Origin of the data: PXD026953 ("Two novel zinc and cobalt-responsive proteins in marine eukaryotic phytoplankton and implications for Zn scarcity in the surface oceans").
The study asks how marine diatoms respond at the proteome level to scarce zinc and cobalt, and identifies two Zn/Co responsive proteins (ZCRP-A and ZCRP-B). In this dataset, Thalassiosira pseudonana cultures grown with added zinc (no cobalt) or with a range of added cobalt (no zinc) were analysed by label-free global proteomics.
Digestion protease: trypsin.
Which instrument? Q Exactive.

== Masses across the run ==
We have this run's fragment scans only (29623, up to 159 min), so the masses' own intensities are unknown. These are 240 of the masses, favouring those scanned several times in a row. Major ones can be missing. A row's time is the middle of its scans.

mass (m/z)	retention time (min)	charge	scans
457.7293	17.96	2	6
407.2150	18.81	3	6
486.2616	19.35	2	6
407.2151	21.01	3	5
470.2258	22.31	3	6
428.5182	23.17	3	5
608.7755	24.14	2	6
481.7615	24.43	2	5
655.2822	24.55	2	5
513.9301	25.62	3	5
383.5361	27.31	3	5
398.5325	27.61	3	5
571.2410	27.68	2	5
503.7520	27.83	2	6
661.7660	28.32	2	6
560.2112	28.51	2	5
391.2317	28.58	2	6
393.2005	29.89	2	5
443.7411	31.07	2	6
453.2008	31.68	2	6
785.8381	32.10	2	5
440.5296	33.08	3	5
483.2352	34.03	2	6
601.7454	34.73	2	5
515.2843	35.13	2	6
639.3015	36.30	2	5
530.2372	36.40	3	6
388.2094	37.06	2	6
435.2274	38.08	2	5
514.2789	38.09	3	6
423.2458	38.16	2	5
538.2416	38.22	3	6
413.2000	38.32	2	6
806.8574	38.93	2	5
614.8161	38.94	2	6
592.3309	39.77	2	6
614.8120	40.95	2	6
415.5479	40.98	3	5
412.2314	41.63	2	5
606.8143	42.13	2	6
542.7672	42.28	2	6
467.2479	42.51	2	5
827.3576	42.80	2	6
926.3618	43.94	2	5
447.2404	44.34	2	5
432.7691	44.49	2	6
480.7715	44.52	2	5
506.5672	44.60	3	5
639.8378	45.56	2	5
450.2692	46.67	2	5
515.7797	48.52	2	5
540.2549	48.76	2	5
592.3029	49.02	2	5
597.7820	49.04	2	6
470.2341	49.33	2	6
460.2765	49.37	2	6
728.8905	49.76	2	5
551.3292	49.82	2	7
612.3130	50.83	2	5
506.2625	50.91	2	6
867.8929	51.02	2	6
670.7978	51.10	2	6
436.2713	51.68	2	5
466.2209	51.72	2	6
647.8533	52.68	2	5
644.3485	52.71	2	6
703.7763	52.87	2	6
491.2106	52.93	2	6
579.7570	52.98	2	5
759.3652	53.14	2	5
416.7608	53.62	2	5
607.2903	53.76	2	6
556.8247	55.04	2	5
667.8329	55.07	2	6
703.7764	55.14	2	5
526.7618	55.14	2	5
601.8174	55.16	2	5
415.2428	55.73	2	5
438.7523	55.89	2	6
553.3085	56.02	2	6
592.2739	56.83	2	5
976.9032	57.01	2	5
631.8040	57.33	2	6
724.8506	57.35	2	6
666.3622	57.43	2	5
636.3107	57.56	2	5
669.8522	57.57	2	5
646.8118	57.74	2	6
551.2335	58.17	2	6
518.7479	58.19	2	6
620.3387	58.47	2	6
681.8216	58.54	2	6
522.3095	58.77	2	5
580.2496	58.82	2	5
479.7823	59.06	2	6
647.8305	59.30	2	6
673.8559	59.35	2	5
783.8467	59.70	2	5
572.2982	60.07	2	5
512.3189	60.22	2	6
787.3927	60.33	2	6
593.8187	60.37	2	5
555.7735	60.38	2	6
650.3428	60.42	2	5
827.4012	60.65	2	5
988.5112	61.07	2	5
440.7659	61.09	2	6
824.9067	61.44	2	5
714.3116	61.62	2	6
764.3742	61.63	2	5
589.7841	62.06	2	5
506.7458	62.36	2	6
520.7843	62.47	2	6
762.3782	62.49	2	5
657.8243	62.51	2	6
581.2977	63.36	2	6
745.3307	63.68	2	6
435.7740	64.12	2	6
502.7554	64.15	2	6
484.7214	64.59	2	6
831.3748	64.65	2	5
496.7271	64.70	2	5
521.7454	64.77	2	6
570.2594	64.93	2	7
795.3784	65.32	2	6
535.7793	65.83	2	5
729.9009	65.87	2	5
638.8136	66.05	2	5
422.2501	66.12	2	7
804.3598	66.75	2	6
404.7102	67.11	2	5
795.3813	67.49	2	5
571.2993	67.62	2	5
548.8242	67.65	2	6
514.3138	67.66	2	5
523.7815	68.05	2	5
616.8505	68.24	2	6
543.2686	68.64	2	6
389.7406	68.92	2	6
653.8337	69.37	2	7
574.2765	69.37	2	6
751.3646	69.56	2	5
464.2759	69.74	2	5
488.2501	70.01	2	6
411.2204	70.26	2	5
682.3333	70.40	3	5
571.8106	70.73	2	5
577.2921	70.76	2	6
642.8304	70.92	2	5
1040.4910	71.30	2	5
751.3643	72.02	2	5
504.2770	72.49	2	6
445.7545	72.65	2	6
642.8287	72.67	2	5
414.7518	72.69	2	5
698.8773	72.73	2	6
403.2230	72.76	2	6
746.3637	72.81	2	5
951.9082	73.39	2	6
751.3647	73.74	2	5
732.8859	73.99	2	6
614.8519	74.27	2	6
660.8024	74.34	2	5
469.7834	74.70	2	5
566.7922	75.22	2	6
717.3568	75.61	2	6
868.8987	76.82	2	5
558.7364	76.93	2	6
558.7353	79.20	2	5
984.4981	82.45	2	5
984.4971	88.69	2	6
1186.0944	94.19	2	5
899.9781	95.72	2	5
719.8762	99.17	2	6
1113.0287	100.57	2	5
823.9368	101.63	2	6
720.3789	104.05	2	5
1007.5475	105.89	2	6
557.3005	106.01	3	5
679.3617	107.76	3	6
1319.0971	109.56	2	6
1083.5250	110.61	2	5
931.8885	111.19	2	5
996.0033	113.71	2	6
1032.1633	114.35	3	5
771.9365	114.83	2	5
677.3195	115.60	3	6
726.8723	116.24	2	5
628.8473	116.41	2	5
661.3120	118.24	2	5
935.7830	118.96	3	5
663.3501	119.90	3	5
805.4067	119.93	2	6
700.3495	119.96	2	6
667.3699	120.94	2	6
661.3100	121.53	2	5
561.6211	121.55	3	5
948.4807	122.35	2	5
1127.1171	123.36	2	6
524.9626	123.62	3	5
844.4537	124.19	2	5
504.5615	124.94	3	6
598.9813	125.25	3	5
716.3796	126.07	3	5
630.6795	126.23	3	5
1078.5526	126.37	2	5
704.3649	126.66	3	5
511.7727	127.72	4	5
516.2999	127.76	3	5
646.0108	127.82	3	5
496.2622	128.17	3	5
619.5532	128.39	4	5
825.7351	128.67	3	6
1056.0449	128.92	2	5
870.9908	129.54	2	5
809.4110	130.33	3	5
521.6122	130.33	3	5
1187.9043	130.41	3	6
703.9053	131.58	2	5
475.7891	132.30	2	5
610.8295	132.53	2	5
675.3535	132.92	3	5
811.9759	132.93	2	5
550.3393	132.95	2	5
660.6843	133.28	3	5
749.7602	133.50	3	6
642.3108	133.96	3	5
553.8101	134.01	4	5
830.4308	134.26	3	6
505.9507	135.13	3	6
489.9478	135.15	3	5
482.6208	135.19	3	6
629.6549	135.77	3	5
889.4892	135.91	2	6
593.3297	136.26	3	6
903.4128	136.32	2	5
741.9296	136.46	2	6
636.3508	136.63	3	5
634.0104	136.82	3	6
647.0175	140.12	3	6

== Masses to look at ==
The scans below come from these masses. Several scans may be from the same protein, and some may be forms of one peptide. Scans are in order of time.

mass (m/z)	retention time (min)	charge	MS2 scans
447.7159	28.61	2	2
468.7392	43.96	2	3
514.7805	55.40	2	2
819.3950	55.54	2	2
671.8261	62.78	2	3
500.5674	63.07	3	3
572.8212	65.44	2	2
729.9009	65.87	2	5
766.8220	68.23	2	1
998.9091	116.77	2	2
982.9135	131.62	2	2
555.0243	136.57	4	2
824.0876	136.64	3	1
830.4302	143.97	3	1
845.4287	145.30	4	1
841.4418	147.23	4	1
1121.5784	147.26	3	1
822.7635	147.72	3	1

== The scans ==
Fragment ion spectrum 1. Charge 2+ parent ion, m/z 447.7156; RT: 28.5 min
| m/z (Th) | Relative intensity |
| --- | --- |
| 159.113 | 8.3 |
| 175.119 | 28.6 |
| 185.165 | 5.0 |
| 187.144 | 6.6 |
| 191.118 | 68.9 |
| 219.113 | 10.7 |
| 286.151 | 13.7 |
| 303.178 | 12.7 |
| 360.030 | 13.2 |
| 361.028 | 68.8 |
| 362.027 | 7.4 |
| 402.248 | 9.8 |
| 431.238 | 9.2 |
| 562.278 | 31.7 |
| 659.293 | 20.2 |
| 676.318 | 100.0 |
What each peak is:
y1 +R	175.119
y2 +Q	303.178
y3 +V	402.248
y4 +C[Carbamidomethyl]	562.278
y5 +N	676.318
b2 +AF	219.113
y2-NH3	286.151
y5-NH3	659.293
a2	191.118
Peptide: AFNC[Carbamidomethyl]VQR
Probability correct: 0.99
Protein: Uncharacterized protein (THAPSDRAFT_24965, B8CD32, Thalassiosira pseudonana)

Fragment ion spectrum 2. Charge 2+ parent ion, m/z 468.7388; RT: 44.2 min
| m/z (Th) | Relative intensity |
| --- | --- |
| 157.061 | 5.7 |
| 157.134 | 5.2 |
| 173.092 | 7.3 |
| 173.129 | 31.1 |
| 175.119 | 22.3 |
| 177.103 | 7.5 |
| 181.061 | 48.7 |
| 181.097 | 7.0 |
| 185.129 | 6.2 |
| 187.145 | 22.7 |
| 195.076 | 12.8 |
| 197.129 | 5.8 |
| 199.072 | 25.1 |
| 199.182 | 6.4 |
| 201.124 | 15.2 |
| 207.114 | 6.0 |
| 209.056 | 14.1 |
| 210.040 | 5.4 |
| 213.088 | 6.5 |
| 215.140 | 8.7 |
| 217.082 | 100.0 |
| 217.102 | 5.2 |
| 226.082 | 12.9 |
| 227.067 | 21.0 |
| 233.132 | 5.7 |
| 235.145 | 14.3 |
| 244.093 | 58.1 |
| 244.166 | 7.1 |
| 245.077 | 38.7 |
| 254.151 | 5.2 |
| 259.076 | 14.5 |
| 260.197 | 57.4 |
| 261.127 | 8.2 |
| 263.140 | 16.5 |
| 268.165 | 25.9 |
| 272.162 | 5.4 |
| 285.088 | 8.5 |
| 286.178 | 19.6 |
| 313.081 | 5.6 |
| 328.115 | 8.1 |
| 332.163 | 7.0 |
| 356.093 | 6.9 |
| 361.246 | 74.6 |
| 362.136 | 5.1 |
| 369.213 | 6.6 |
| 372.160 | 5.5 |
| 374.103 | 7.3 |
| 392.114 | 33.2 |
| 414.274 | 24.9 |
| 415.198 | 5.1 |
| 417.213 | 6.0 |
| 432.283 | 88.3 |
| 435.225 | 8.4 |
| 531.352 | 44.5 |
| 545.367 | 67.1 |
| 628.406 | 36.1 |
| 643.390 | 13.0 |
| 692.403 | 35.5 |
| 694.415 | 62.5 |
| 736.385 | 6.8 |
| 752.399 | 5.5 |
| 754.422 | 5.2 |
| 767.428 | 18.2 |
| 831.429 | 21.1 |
What each peak is:
y2 +LK	260.197
y3 +T	361.246
y4 +A	432.283
y5 +L	545.367
y6 +M[Oxidation]	692.403
b2 +DE	245.077
b3 +M[Oxidation]	392.114
y4-H2O	414.274
y6-CH4SO	628.406
b2-H2O	227.067
b3-CH4SO	328.115
b3-H2O	374.103
a2	217.082
internal LA-CO	157.134
internal AT	173.092
internal LA	185.129
internal TL-CO	187.145
internal TL-H2O	197.129
internal TL	215.140
internal M[Oxidation]L-CO	233.132
internal M[Oxidation]L	261.127
internal LAT-H2O	268.165
internal LAT	286.178
internal M[Oxidation]LA	332.163
Peptide: DEM[Oxidation]LATLK
Probability correct: 0.99
Protein: Glyceraldehyde-3-phosphate dehydrogenase (GAPD4, B8C303, Thalassiosira pseudonana)

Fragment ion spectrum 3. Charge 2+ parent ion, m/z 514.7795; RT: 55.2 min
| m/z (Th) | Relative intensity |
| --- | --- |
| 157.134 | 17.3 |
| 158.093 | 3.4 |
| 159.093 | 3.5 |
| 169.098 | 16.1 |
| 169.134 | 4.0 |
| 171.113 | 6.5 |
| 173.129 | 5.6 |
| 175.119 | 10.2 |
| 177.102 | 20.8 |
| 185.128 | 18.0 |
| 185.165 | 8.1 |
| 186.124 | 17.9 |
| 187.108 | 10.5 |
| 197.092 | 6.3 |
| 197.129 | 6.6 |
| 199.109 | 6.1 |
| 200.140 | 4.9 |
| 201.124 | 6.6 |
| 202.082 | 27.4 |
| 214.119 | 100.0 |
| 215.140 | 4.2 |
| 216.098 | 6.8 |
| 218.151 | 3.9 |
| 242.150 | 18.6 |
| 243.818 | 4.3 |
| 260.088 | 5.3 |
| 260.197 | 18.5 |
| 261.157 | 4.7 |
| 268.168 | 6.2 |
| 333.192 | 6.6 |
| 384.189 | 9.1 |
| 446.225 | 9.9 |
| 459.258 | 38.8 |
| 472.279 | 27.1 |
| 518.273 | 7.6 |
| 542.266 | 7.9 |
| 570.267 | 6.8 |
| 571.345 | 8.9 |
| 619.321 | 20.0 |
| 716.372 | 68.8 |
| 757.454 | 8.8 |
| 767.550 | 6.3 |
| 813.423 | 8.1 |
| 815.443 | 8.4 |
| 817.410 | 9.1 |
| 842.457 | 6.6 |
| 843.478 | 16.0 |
What each peak is:
y2 +WK	333.192
y4 +GQ	518.273
y5 +T	619.321
y6 +P	716.372
y7 +V	815.443
b2 +VN	214.119
b2-NH3	197.092
a2	186.124
internal PTGQ	384.189
internal PTGQW	570.267
Imm-W	159.093
Peptide: VNVPTGQWK
Probability correct: 0.99
Protein: Uncharacterized protein (THAPSDRAFT_21726, B8BXM8, Thalassiosira pseudonana)

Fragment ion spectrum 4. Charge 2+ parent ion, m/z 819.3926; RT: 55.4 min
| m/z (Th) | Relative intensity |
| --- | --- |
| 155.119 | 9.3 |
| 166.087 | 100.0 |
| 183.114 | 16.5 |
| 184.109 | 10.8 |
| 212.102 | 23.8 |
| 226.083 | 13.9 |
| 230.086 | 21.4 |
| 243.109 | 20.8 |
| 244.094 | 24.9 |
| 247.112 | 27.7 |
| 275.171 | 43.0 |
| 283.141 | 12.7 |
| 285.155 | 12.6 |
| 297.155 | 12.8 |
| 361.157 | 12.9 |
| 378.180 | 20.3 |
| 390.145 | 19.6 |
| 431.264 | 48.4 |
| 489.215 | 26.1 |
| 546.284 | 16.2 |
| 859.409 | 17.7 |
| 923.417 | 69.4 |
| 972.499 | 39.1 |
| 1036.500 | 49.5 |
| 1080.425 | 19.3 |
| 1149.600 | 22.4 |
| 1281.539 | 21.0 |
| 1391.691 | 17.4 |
What each peak is:
y3 +GAK	275.171
y5 +GV	431.264
y6 +D	546.284
y9 +TEM[Oxidation]	923.417
y10 +L	1036.500
y11 +L	1149.600
y13 +NQ	1391.691
b2 +VM[Oxidation]	247.112
b3 +N	361.157
b4 +Q	489.215
y10-CH4SO	972.499
b2-CH4SO	183.114
b3-CH4SO	297.155
internal NQ	243.109
internal GVGA	285.155
internal M[Oxidation]NQ	390.145
Peptide: VM[Oxidation]NQLLTEM[Oxidation]DGVGAK
Probability correct: 0.98
Protein: Cell division cycle protein 48 (THAPSDRAFT_267952, B8BPW0, Thalassiosira pseudonana)

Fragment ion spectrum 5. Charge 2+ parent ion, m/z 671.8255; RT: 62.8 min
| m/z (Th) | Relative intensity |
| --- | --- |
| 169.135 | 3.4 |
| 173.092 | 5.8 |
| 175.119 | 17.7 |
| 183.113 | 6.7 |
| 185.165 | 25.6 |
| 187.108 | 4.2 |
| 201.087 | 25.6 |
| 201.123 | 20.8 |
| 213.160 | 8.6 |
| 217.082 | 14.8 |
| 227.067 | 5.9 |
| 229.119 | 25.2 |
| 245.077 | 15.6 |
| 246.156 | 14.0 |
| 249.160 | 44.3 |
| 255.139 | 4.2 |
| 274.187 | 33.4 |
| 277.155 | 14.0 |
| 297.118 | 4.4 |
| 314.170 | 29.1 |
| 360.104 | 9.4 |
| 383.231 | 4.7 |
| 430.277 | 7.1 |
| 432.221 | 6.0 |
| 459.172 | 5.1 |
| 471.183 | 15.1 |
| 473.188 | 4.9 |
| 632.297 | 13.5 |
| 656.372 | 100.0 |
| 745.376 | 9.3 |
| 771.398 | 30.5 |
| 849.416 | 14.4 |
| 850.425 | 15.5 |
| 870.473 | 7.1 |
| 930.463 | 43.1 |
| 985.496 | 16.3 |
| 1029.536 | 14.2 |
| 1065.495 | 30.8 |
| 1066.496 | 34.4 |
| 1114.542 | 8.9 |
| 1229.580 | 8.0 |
What each peak is:
y1 +R	175.119
y2 +A	246.156
y4 +AI	430.277
y6 +PE	656.372
y7 +D	771.398
y8 +V	870.473
y9 +D	985.496
y10 +E	1114.542
y11 +D	1229.580
b2 +LD	229.119
b4 +ED	473.188
a2	201.123
internal EAI	314.170
internal DED	360.104
internal DEDV	459.172
Peptide: LDEDVDPEAIAR
Probability correct: 0.99
Protein: Cell division cycle protein 48 (THAPSDRAFT_267952, B8BPW0, Thalassiosira pseudonana)

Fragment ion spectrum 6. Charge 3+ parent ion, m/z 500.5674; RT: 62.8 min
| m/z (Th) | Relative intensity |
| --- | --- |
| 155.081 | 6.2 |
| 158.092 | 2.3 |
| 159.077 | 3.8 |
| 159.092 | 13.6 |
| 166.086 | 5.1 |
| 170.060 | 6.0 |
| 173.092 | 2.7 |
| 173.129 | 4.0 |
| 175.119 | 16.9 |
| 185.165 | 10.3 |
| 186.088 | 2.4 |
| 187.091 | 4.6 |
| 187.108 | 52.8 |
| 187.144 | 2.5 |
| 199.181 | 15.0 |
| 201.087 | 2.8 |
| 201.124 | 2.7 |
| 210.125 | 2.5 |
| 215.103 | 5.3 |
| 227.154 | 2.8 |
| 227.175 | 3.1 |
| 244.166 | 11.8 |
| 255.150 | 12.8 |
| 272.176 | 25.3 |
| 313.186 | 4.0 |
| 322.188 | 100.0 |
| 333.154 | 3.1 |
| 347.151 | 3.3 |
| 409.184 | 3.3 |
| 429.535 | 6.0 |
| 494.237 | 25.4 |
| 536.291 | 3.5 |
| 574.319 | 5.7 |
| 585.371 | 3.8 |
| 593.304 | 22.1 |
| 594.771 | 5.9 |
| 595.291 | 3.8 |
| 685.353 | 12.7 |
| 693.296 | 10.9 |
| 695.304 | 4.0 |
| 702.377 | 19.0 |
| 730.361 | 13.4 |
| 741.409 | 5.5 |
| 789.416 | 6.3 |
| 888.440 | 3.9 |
What each peak is:
y1 +R	175.119
y2 +F	322.188
y4 +GD	494.237
y5 +V	593.304
y6 +H	730.361
y11 2+	594.771
b2 +DV	215.103
y1-NH3	158.092
a2	187.108
internal PG	155.081
internal GT	159.077
internal HVGD	409.184
Peptide: DVPGTGNEHVGDFR
Probability correct: 0.99
Protein: Fucoxanthin chlorophyll a/c protein 8 (Lhcf8, B8C261, Thalassiosira pseudonana)

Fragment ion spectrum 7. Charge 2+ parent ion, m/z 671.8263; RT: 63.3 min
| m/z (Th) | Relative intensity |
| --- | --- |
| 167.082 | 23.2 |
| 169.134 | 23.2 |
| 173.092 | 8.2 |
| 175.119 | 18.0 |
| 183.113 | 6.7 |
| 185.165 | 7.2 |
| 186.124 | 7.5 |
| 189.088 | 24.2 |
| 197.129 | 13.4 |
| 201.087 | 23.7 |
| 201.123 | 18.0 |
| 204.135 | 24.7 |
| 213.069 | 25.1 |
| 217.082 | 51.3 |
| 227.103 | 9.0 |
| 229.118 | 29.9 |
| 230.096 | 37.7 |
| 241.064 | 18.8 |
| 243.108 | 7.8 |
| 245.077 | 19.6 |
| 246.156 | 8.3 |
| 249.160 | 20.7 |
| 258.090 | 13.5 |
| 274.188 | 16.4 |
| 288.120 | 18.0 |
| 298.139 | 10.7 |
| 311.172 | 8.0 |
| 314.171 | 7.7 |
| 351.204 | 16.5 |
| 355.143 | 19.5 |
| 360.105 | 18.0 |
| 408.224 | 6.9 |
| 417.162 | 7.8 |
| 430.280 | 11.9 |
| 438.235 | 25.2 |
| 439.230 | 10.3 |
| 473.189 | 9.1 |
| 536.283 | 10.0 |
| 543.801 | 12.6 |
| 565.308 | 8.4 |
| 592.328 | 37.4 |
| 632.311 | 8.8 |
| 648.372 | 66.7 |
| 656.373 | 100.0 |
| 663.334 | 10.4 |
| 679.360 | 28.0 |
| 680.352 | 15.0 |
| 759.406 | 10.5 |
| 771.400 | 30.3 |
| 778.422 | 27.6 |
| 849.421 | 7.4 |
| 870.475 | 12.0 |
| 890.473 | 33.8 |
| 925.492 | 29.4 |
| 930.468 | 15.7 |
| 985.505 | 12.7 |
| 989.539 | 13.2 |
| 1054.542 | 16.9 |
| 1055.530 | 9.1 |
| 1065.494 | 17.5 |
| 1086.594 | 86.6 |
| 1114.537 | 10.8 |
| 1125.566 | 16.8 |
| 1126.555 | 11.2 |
Same precursor as scan 5. Shared peaks include that scan's y1, y2, y4, y6, y7, y8, y9 and y10.
What each peak is:
y1 +R	175.119
y2 +A	246.156
y4 +AI	430.280
y6 +PE	656.373
y7 +D	771.400
y8 +V	870.475
y9 +D	985.505
y10 +E	1114.537
b2 +LD	229.118
b4 +ED	473.189
a2	201.123
internal PEA	298.139
internal EAI	314.171
internal DED	360.105
Peptide: LDEDVDPEAIAR
Probability correct: 0.99
Protein: Cell division cycle protein 48 (THAPSDRAFT_267952, B8BPW0, Thalassiosira pseudonana)
Probable co-eluting peptide: SEAEFVNYQVR (2+, m/z 671.32): b2 217.082, y2 274.188, b3 288.120, b4 417.162, y4 565.308, y6 778.422, y7 925.492, y9 1125.566

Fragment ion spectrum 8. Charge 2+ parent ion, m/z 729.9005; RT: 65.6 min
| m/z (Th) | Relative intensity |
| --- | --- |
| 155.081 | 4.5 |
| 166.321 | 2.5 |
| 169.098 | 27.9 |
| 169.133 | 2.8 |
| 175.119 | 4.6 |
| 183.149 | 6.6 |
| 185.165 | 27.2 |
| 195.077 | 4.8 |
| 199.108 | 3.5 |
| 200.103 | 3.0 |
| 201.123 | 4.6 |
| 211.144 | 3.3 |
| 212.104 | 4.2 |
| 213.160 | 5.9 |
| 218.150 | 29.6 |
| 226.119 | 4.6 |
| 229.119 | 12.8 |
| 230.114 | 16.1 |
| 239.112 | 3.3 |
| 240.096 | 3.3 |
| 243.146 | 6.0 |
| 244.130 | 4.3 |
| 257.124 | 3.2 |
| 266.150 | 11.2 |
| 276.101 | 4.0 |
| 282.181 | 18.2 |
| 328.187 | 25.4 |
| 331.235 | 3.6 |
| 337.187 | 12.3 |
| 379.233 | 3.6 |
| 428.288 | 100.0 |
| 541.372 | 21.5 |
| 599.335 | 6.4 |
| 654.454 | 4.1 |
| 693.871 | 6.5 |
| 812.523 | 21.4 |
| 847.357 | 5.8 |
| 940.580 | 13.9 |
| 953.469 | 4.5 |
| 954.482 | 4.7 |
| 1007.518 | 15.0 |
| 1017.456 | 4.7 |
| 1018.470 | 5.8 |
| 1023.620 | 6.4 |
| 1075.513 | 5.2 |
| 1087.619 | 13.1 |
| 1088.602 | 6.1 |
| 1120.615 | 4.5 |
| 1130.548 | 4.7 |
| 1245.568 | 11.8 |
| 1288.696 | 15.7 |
What each peak is:
y2 +AK	218.150
y3 +L	331.235
y4 +P	428.288
y5 +L	541.372
y6 +I	654.454
y8 +GT	812.523
y9 +Q	940.580
y10 +M[Oxidation]	1087.619
b3 +AAT	244.130
y2-NH3	201.123
y10-CH4SO	1023.620
y11-H2O 2+	599.335
b3-H2O	226.119
internal LP-CO	183.149
internal LP	211.144
internal TQ-H2O	212.104
internal TQ	230.114
internal QM[Oxidation]	276.101
internal PLA	282.181
Peptide: AATQM[Oxidation]QGTILPLAK
Probability correct: 0.99
Protein: 60S ribosomal protein L13 (RL13e, B8C0K6, Thalassiosira pseudonana)
Probable co-eluting peptide: APPAIYEGAVAAGAAK (2+, m/z 728.89): b2 169.098, b3 266.150, b4 337.187, y11 1007.518, y14 1288.696

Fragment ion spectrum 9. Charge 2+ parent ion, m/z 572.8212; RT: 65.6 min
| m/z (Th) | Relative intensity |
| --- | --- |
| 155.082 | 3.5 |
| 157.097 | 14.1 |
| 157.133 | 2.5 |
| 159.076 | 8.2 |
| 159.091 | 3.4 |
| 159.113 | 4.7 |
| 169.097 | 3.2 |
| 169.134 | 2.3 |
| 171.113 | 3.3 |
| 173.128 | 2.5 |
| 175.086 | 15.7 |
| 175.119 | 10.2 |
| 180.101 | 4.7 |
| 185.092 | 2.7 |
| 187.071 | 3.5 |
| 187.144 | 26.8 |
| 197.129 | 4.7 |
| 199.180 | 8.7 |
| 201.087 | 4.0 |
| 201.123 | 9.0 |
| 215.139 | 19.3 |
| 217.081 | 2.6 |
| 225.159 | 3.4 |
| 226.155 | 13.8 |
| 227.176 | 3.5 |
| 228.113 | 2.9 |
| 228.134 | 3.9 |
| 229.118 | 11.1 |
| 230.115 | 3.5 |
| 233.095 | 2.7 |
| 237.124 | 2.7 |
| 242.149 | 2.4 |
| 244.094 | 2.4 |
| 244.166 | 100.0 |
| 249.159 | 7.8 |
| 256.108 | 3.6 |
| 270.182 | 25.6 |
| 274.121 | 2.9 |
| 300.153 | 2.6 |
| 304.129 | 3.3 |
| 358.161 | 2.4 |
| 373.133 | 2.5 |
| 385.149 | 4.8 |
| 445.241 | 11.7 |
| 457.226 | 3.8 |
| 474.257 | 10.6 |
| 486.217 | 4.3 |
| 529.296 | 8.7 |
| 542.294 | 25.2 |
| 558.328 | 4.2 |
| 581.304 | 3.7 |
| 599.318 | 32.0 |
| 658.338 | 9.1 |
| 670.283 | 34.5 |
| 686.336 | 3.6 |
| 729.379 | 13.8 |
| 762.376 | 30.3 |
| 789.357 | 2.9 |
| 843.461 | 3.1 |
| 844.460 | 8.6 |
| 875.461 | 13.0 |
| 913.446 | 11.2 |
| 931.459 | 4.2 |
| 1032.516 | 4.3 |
What each peak is:
y5	445.241
y6 +P	542.294
y7 +G	599.318
y8 +Y	762.376
y9 +L	875.461
b2 +GV	157.097
b3 +L	270.182
y7-H2O	581.304
Peptide: GVLLYGPPGSGK
Probability correct: 0.99
Protein: Cell division cycle protein 48 (THAPSDRAFT_267952, B8BPW0, Thalassiosira pseudonana)

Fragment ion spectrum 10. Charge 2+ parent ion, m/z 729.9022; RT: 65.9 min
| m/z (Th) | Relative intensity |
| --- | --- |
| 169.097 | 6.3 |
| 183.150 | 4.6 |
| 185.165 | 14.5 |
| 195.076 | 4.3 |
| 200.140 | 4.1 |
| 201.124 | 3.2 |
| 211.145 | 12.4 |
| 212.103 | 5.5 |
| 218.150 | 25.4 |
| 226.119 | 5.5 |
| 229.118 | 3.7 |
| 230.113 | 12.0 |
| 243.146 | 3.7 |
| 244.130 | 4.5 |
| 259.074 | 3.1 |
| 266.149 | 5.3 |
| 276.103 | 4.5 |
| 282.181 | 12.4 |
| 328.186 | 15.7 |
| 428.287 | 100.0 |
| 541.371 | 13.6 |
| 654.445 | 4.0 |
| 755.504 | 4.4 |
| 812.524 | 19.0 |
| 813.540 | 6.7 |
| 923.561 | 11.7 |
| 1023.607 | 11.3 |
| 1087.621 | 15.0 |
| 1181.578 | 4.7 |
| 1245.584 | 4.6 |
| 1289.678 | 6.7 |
The same precursor as scan 8 and at about the same time. Recurring here: scan 8's b3, y2, y4, y5, y8 and y10.
What each peak is:
y2 +AK	218.150
y4 +PL	428.287
y5 +L	541.371
y7 +TI	755.504
y8 +G	812.524
y10 +M[Oxidation]Q	1087.621
b3 +AAT	244.130
y2-H2O	200.140
y2-NH3	201.124
y9-NH3	923.561
b3-H2O	226.119
internal LP-CO	183.150
internal LP	211.145
internal TQ-H2O	212.103
internal TQ	230.113
internal QM[Oxidation]	276.103
internal PLA	282.181
Peptide: AATQM[Oxidation]QGTILPLAK
Probability correct: 0.99
Protein: 60S ribosomal protein L13 (RL13e, B8C0K6, Thalassiosira pseudonana)

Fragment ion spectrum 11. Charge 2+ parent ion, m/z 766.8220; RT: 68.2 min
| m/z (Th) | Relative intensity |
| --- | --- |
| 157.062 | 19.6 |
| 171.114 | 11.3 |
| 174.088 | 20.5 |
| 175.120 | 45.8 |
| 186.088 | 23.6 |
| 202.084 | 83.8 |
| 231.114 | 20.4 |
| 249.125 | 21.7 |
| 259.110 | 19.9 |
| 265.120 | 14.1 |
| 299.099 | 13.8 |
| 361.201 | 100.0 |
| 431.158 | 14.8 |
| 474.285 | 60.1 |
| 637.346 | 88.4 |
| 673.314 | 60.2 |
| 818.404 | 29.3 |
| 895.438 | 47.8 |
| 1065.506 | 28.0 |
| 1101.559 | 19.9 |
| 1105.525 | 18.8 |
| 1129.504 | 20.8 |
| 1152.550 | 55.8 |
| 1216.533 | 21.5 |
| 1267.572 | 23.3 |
What each peak is:
y1 +R	175.120
y2 +W	361.201
y3 +I	474.285
y4 +Y	637.346
y6 +EE	895.438
y8 +SM[Oxidation]	1129.504
y9 +S	1216.533
b2 +NS	202.084
y8-CH4SO	1065.506
y10-CH4SO	1267.572
b3-H2O	299.099
a2	174.088
Peptide: NSDSSM[Oxidation]EEYIWR
Probability correct: 0.99
Protein: Small ribosomal subunit protein uS2 (RSP1, B8BYG9, Thalassiosira pseudonana)

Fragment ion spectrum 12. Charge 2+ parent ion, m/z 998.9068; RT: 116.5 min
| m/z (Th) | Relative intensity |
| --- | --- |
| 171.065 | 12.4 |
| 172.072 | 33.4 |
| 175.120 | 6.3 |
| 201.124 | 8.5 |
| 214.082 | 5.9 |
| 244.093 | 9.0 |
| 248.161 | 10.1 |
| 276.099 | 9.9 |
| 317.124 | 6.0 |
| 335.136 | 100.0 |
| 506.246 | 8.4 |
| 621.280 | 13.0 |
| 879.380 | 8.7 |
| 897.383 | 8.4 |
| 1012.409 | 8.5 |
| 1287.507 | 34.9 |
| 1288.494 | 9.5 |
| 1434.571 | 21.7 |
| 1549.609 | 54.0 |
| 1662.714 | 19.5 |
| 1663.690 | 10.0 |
What each peak is:
y2 +TK	248.161
y4 +EE	506.246
y5 +D	621.280
y7 +EF	897.383
y8 +D	1012.409
y10 +GW[Dioxidation]	1287.507
y11 +F	1434.571
y12 +D	1549.609
b2 +NG	172.072
b3 +Y	335.136
y7-H2O	879.380
b3-H2O	317.124
internal GW[Dioxidation]	276.099
Peptide: NGYIDFGW[Dioxidation]DEFDEETK
Probability correct: 0.85
Other contenders: other (prob. 0.15)
Protein: Fucoxanthin chlorophyll a/c protein 8 (Lhcf8, B8C261, Thalassiosira pseudonana)

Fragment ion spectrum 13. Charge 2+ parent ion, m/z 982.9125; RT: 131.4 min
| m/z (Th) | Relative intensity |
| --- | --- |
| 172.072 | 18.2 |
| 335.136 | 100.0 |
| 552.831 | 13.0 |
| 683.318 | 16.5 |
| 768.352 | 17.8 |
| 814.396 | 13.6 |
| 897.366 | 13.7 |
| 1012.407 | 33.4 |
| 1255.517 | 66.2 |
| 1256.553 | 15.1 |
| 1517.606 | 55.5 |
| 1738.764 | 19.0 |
Relative to scan 12, this peptide measures about 31.99 Da lighter. The peaks in common include that scan's b2, b3, y7 and y8. Shifted by that mass: that scan's y10 to 1255.517, y12 to 1517.606.
What each peak is:
y6	768.352
y7 +E	897.366
y8 +D	1012.407
y10 +GW	1255.517
y12 +DF	1517.606
b2 +NG	172.072
b3 +Y	335.136
Peptide: NGYIDFGWDEFDEETK
Probability correct: 0.90
Protein: Fucoxanthin chlorophyll a/c protein 8 (Lhcf8, B8C261, Thalassiosira pseudonana)

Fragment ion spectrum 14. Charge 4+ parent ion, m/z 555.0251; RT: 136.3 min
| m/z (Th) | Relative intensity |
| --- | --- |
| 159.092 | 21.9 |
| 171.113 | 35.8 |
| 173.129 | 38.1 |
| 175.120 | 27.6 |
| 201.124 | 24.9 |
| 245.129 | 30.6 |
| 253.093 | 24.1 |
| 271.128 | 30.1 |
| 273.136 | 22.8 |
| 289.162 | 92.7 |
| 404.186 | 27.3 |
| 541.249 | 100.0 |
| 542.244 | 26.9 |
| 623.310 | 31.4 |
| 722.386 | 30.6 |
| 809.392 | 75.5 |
What each peak is:
y1 +R	175.120
y2 +N	289.162
y3 +D	404.186
y4 +H	541.249
y4 2+	271.128
b2 +GI	171.113
internal DH	253.093
Peptide: GILGYTDHAVVSTDFVHDNR with an M+1 precursor
Probability correct: 0.90
Protein: Glyceraldehyde-3-phosphate dehydrogenase (GAPD4, B8C303, Thalassiosira pseudonana)

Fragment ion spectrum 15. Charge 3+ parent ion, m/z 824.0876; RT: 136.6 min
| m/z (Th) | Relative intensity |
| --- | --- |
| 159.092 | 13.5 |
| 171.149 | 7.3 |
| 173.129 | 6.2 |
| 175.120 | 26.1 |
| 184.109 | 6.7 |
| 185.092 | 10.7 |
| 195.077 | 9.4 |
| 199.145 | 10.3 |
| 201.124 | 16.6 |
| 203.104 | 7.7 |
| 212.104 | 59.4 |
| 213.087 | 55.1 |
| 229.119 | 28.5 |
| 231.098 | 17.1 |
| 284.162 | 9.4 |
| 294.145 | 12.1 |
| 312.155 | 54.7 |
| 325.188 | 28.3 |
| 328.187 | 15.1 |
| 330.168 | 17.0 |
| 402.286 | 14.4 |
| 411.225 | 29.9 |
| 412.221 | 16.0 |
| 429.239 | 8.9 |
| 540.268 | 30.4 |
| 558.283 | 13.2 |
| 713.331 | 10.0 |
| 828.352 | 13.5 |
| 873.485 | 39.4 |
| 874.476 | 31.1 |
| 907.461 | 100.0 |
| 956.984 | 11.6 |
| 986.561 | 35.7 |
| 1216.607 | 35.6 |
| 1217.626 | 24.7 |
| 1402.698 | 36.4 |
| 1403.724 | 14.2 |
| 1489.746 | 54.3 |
What each peak is:
y1 +R	175.120
y3 +VK	402.286
y8	873.485
y9 +I	986.561
y11 +DD	1216.607
y12 +W	1402.698
y13 +S	1489.746
y16 2+ +PNI	907.461
y17 2+ +V	956.984
b2 +ET	231.098
b3 +V	330.168
b4 +V	429.239
b5 +E	558.283
b2-H2O	213.087
b3-H2O	312.155
b4-H2O	411.225
b5-H2O	540.268
a2	203.104
internal VV-CO	171.149
internal TV-CO	173.129
internal PN-CO	184.109
internal VV	199.145
internal TV	201.124
internal PN	212.104
internal VE	229.119
internal PNI	325.188
internal VVE	328.187
internal PNIS	412.221
internal PNISWD	713.331
Imm-W	159.092
Peptide: ETVVEVPNISWDDIGGLEDVKR
Probability correct: 0.99
Protein: Cell division cycle protein 48 (THAPSDRAFT_267952, B8BPW0, Thalassiosira pseudonana)

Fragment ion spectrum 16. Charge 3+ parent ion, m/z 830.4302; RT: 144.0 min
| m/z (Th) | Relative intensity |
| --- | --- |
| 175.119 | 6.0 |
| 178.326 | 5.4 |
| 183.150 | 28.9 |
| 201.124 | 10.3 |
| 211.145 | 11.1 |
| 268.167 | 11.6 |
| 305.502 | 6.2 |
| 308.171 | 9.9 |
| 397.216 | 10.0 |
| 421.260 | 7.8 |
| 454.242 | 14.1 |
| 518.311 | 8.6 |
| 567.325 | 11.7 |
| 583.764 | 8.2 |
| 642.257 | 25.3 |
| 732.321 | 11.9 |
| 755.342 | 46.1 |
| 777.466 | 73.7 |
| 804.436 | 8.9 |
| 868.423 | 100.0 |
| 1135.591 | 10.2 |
What each peak is:
y3 +HLQ	397.216
y4 +G	454.242
y5 +I	567.325
y7 +PI	777.466
b5	642.257
b6 +I	755.342
b7 +I	868.423
b10 +PLG	1135.591
internal IP-CO	183.150
internal IP	211.145
internal PLG	268.167
internal IGH	308.171
internal IIGH	421.260
internal PIIGH	518.311
Peptide: M[Oxidation]VHEEIIPLGYDADLPIIGHLQ
Probability correct: 0.85
Other contenders: MVH[Oxidation]EEIIPLGYDADLPIIGHLQ (prob. 0.05)
Protein: Fucoxanthin chlorophyll a/c protein 8 (Lhcf8, B8C261, Thalassiosira pseudonana)

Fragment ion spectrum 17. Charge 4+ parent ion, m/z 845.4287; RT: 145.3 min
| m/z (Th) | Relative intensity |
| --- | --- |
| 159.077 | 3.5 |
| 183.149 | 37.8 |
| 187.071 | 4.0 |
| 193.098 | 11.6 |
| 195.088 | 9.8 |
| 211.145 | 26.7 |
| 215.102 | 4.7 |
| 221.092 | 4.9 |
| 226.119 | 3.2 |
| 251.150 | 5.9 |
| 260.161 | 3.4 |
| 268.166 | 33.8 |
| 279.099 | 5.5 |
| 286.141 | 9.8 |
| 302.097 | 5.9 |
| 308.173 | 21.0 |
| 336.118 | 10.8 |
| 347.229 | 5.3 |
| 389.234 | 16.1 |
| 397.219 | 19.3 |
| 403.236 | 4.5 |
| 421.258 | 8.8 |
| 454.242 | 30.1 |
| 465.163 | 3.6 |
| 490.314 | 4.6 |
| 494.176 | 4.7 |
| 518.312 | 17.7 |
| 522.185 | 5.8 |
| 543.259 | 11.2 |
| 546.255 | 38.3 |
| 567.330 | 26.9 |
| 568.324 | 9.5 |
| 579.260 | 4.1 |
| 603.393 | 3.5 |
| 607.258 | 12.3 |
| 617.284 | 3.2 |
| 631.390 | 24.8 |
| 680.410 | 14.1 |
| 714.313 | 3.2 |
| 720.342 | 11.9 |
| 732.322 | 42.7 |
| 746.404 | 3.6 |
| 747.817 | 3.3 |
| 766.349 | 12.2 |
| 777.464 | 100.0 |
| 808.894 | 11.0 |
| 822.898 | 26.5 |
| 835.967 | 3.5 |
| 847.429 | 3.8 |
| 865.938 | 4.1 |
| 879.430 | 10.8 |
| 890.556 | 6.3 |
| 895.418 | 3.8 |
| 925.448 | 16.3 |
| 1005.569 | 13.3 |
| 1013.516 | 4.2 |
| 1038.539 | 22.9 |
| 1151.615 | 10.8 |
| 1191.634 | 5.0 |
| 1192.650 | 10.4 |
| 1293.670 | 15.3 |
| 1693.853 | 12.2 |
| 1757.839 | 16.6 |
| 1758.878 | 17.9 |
Against scan 16, this peptide measures about 889.42 Da heavier. The peaks in common include that scan's y3, y4, y5 and y7. Moved by the same mass: that scan's b7 to 1757.839 (b16 here).
What each peak is:
y2 +LQ	260.161
y3 +H	397.219
y4 +G	454.242
y5 +I	567.330
y6 +I	680.410
y7 +P	777.464
y7 2+	389.234
y8 +L	890.556
y9 +D	1005.569
y11 +DA	1191.634
b5	494.176
b6 +I	607.258
b7 +L	720.342
b14 2+	766.349
b15 2+ +I	822.898
b16 +I	1757.839
b16 2+	879.430
a6	579.260
internal PLG	268.166
internal DAD	302.097
internal IGH	308.173
internal GYD	336.118
internal IIGH	421.258
internal YDAD	465.163
internal PIIGH	518.312
internal PLGYD	546.255
internal PIIGHL	631.390
Peptide: AAMM[Dioxidation]GILGLM[Oxidation]VHEEIIPLGYDADLPIIGHLQ
Probability correct: 0.50
Other contenders: AAM[Dioxidation]MGILGLM[Oxidation]VHEEIIPLGYDADLPIIGHLQ (prob. 0.35); other (prob. 0.15)
Protein: Fucoxanthin chlorophyll a/c protein 8 (Lhcf8, B8C261, Thalassiosira pseudonana)

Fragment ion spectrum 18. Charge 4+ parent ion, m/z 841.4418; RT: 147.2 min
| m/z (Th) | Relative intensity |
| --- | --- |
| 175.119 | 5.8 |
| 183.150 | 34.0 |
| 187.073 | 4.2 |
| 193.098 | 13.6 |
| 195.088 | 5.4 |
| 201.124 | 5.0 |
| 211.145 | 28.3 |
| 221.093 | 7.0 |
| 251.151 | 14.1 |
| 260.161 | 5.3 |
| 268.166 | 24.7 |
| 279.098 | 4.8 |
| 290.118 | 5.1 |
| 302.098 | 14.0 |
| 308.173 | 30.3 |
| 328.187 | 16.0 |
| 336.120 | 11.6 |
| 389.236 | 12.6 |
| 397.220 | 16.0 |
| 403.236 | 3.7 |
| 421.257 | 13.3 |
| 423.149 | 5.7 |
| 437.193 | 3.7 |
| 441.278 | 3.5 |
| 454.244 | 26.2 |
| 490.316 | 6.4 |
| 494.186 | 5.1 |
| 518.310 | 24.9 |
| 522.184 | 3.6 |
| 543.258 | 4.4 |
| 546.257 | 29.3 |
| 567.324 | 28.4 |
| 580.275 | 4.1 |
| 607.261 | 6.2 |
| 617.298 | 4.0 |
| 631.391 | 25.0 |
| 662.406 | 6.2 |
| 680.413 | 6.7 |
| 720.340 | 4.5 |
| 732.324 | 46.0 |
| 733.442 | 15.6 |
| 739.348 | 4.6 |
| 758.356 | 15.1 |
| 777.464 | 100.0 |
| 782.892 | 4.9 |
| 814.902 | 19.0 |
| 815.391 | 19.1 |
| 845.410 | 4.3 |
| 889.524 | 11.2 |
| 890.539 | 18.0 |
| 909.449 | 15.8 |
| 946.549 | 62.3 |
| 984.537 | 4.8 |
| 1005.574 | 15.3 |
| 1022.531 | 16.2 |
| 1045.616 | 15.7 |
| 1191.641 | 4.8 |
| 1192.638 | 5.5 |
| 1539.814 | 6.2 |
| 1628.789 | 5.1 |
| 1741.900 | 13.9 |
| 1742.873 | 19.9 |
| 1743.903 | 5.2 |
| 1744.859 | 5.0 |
Against scan 16, the neutral mass is about 873.47 Da heavier. Shared peaks include scan 16's y3, y4, y5 and y7. Shifted by that mass: scan 16's b6 to 1628.789 (b15 here).
What each peak is:
y2 +LQ	260.161
y3 +H	397.220
y4 +G	454.244
y5 +I	567.324
y6 +I	680.413
y7 +P	777.464
y7 2+	389.236
y8 +L	890.539
y9 +D	1005.574
y11 +DA	1191.641
b3 +AAM[Oxidation]	290.118
b6 +M[Oxidation]GI	607.261
b7 +L	720.340
b14 2+	758.356
b15 +I	1628.789
b15 2+	814.902
b6-CH4SO	543.258
internal PLG	268.166
internal DAD	302.098
internal IGH	308.173
internal GYD	336.120
internal IIGH	421.257
internal PIIGH	518.310
internal PLGYD	546.257
internal PLGYDA	617.298
internal PIIGHL	631.391
y11 13C	1192.638
Peptide: AAM[Oxidation]M[Oxidation]GILGLMVHEEIIPLGYDADLPIIGHLQ
Probability correct: 0.90
Protein: Fucoxanthin chlorophyll a/c protein 8 (Lhcf8, B8C261, Thalassiosira pseudonana)

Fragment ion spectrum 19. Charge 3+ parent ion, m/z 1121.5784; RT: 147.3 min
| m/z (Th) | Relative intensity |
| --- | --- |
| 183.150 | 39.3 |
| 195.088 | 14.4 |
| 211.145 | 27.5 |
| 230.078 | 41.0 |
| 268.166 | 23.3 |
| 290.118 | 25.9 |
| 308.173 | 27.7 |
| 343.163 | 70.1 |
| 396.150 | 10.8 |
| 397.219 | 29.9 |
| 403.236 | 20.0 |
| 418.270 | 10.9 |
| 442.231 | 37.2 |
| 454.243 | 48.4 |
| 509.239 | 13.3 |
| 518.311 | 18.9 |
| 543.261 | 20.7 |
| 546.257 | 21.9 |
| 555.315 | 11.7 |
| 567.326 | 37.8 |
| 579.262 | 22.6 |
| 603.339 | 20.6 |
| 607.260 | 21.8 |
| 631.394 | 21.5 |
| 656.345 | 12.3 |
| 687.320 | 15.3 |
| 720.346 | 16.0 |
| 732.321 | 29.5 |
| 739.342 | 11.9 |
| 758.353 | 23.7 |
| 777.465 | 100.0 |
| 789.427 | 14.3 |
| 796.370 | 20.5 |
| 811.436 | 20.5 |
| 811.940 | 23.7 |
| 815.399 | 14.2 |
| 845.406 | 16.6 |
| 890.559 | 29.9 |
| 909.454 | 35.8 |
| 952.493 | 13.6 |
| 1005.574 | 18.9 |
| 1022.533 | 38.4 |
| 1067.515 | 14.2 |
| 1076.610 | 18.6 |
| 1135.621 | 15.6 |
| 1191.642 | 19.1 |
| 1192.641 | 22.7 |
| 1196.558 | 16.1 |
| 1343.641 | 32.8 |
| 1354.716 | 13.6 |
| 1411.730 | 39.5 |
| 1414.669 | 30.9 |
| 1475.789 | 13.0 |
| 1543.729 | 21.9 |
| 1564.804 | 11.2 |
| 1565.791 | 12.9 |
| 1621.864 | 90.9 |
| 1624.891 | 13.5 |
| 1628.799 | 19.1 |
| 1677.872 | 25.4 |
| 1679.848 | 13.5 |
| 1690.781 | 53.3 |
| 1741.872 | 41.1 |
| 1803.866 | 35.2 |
Same neutral mass as scan 18, at another charge and at about the same time. The peaks in common include scan 18's b15, y3, y4, y5, y7, y8, y9 and y11.
What each peak is:
y3 +HLQ	397.219
y4 +G	454.243
y5 +I	567.326
y7 +PI	777.465
y8 +L	890.559
y9 +D	1005.574
y10 +A	1076.610
y11 +D	1191.642
y12 +Y	1354.716
y13 +G	1411.730
y15 +PL	1621.864
y15 2+	811.436
b3 +AAM[Oxidation]	290.118
b6 +M[Oxidation]GI	607.260
b7 +L	720.346
b14 2+	758.353
b15 +I	1628.799
b16 +I	1741.872
b6-CH4SO	543.261
b7-CH4SO	656.345
b16-CH4SO	1677.872
a6	579.262
internal PLG	268.166
internal IGH	308.173
internal HEE	396.150
internal HEEI	509.239
internal PIIGH	518.311
internal PLGYD	546.257
internal PIIGHL	631.394
y15 2+ 13C	811.940
y11 13C	1192.641
Peptide: AAM[Oxidation]M[Oxidation]GILGLMVHEEIIPLGYDADLPIIGHLQ
Probability correct: 0.98
Protein: Fucoxanthin chlorophyll a/c protein 8 (Lhcf8, B8C261, Thalassiosira pseudonana)

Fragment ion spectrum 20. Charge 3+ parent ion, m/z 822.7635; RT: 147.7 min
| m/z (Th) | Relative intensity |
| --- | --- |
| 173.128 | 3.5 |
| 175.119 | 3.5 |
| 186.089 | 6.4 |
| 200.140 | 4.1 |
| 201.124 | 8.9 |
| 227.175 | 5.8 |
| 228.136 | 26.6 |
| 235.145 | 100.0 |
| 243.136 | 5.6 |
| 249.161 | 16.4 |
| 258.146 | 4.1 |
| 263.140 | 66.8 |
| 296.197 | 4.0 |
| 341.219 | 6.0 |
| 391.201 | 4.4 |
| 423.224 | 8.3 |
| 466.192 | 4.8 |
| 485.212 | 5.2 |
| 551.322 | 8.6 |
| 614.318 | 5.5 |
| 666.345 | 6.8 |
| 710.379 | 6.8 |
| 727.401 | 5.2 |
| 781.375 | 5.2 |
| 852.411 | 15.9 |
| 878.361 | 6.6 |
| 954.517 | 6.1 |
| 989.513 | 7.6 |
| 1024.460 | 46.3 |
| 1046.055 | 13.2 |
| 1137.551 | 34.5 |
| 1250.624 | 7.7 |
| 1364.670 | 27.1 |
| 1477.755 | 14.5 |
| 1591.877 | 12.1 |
What each peak is:
y3 +FEK	423.224
y4 +K	551.322
y5 +D	666.345
y6 +D	781.375
y7 +A	852.411
y9 +GD	1024.460
y10 +L	1137.551
y11 +L	1250.624
y12 +N	1364.670
y13 +L	1477.755
b2 +VY	263.140
y2-H2O	258.146
a2	235.145
internal SL-CO	173.128
internal NA	186.089
internal LN-CO	200.140
internal SL	201.124
internal LL	227.175
internal LN	228.136
internal LLN	341.219
internal YLN	391.201
Peptide: VYLNADSLLLNLLGDADDKFEK
Probability correct: 0.99
Protein: Prohibitin (CTEN210_08787, A0AAD3CW75, Chaetoceros tenuissimus)

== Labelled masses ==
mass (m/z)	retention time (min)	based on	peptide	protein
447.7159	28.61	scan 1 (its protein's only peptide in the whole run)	AFNC[Carbamidomethyl]VQR	Uncharacterized protein (B8CD32) (rests on one peptide)
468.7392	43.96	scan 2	DEM[Oxidation]LATLK	GAPD4
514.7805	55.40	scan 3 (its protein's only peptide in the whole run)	VNVPTGQWK	Uncharacterized protein (B8BXM8) (rests on one peptide)
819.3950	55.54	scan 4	VM[Oxidation]NQLLTEM[Oxidation]DGVGAK	Cell division cycle protein 48 (B8BPW0)
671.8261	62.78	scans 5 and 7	LDEDVDPEAIAR	Cell division cycle protein 48 (B8BPW0)
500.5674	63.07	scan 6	DVPGTGNEHVGDFR	Lhcf8
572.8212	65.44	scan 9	GVLLYGPPGSGK	Cell division cycle protein 48 (B8BPW0)
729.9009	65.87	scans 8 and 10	AATQM[Oxidation]QGTILPLAK	RL13e
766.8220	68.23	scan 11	NSDSSM[Oxidation]EEYIWR	RSP1
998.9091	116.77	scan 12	NGYIDFGW[Dioxidation]DEFDEETK	Lhcf8
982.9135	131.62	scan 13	NGYIDFGWDEFDEETK	Lhcf8
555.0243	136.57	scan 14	GILGYTDHAVVSTDFVHDNR with an M+1 precursor	GAPD4
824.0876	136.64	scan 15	ETVVEVPNISWDDIGGLEDVKR	Cell division cycle protein 48 (B8BPW0)
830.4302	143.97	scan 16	M[Oxidation]VHEEIIPLGYDADLPIIGHLQ (site uncertain)	Lhcf8
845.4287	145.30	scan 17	AAMM[Dioxidation]GILGLM[Oxidation]VHEEIIPLGYDADLPIIGHLQ (site uncertain)	Lhcf8
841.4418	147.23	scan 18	AAM[Oxidation]M[Oxidation]GILGLMVHEEIIPLGYDADLPIIGHLQ	Lhcf8
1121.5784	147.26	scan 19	AAM[Oxidation]M[Oxidation]GILGLMVHEEIIPLGYDADLPIIGHLQ	Lhcf8
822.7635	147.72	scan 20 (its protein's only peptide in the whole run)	VYLNADSLLLNLLGDADDKFEK	Prohibitin (A0AAD3CW75) (rests on one peptide)

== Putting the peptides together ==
- Scans 2 and 14: 2 peptides of Glyceraldehyde-3-phosphate dehydrogenase (GAPD4, B8C303, Thalassiosira pseudonana). These scans cover residues 264-271 and 280-299 of its 344 residues.
- Scans 4, 5, 7, 9 and 15: 4 peptides of Cell division cycle protein 48 (THAPSDRAFT_267952, B8BPW0, Thalassiosira pseudonana). These scans cover residues 238-249, 388-399, 464-485 and 598-612 of its 811 residues.
- Scans 6, 12, 13, 16, 17, 18 and 19: 4 peptides of Fucoxanthin chlorophyll a/c protein 8 (Lhcf8, B8C261, Thalassiosira pseudonana). These scans cover residues 185-214 and 227-257 of its 257 residues.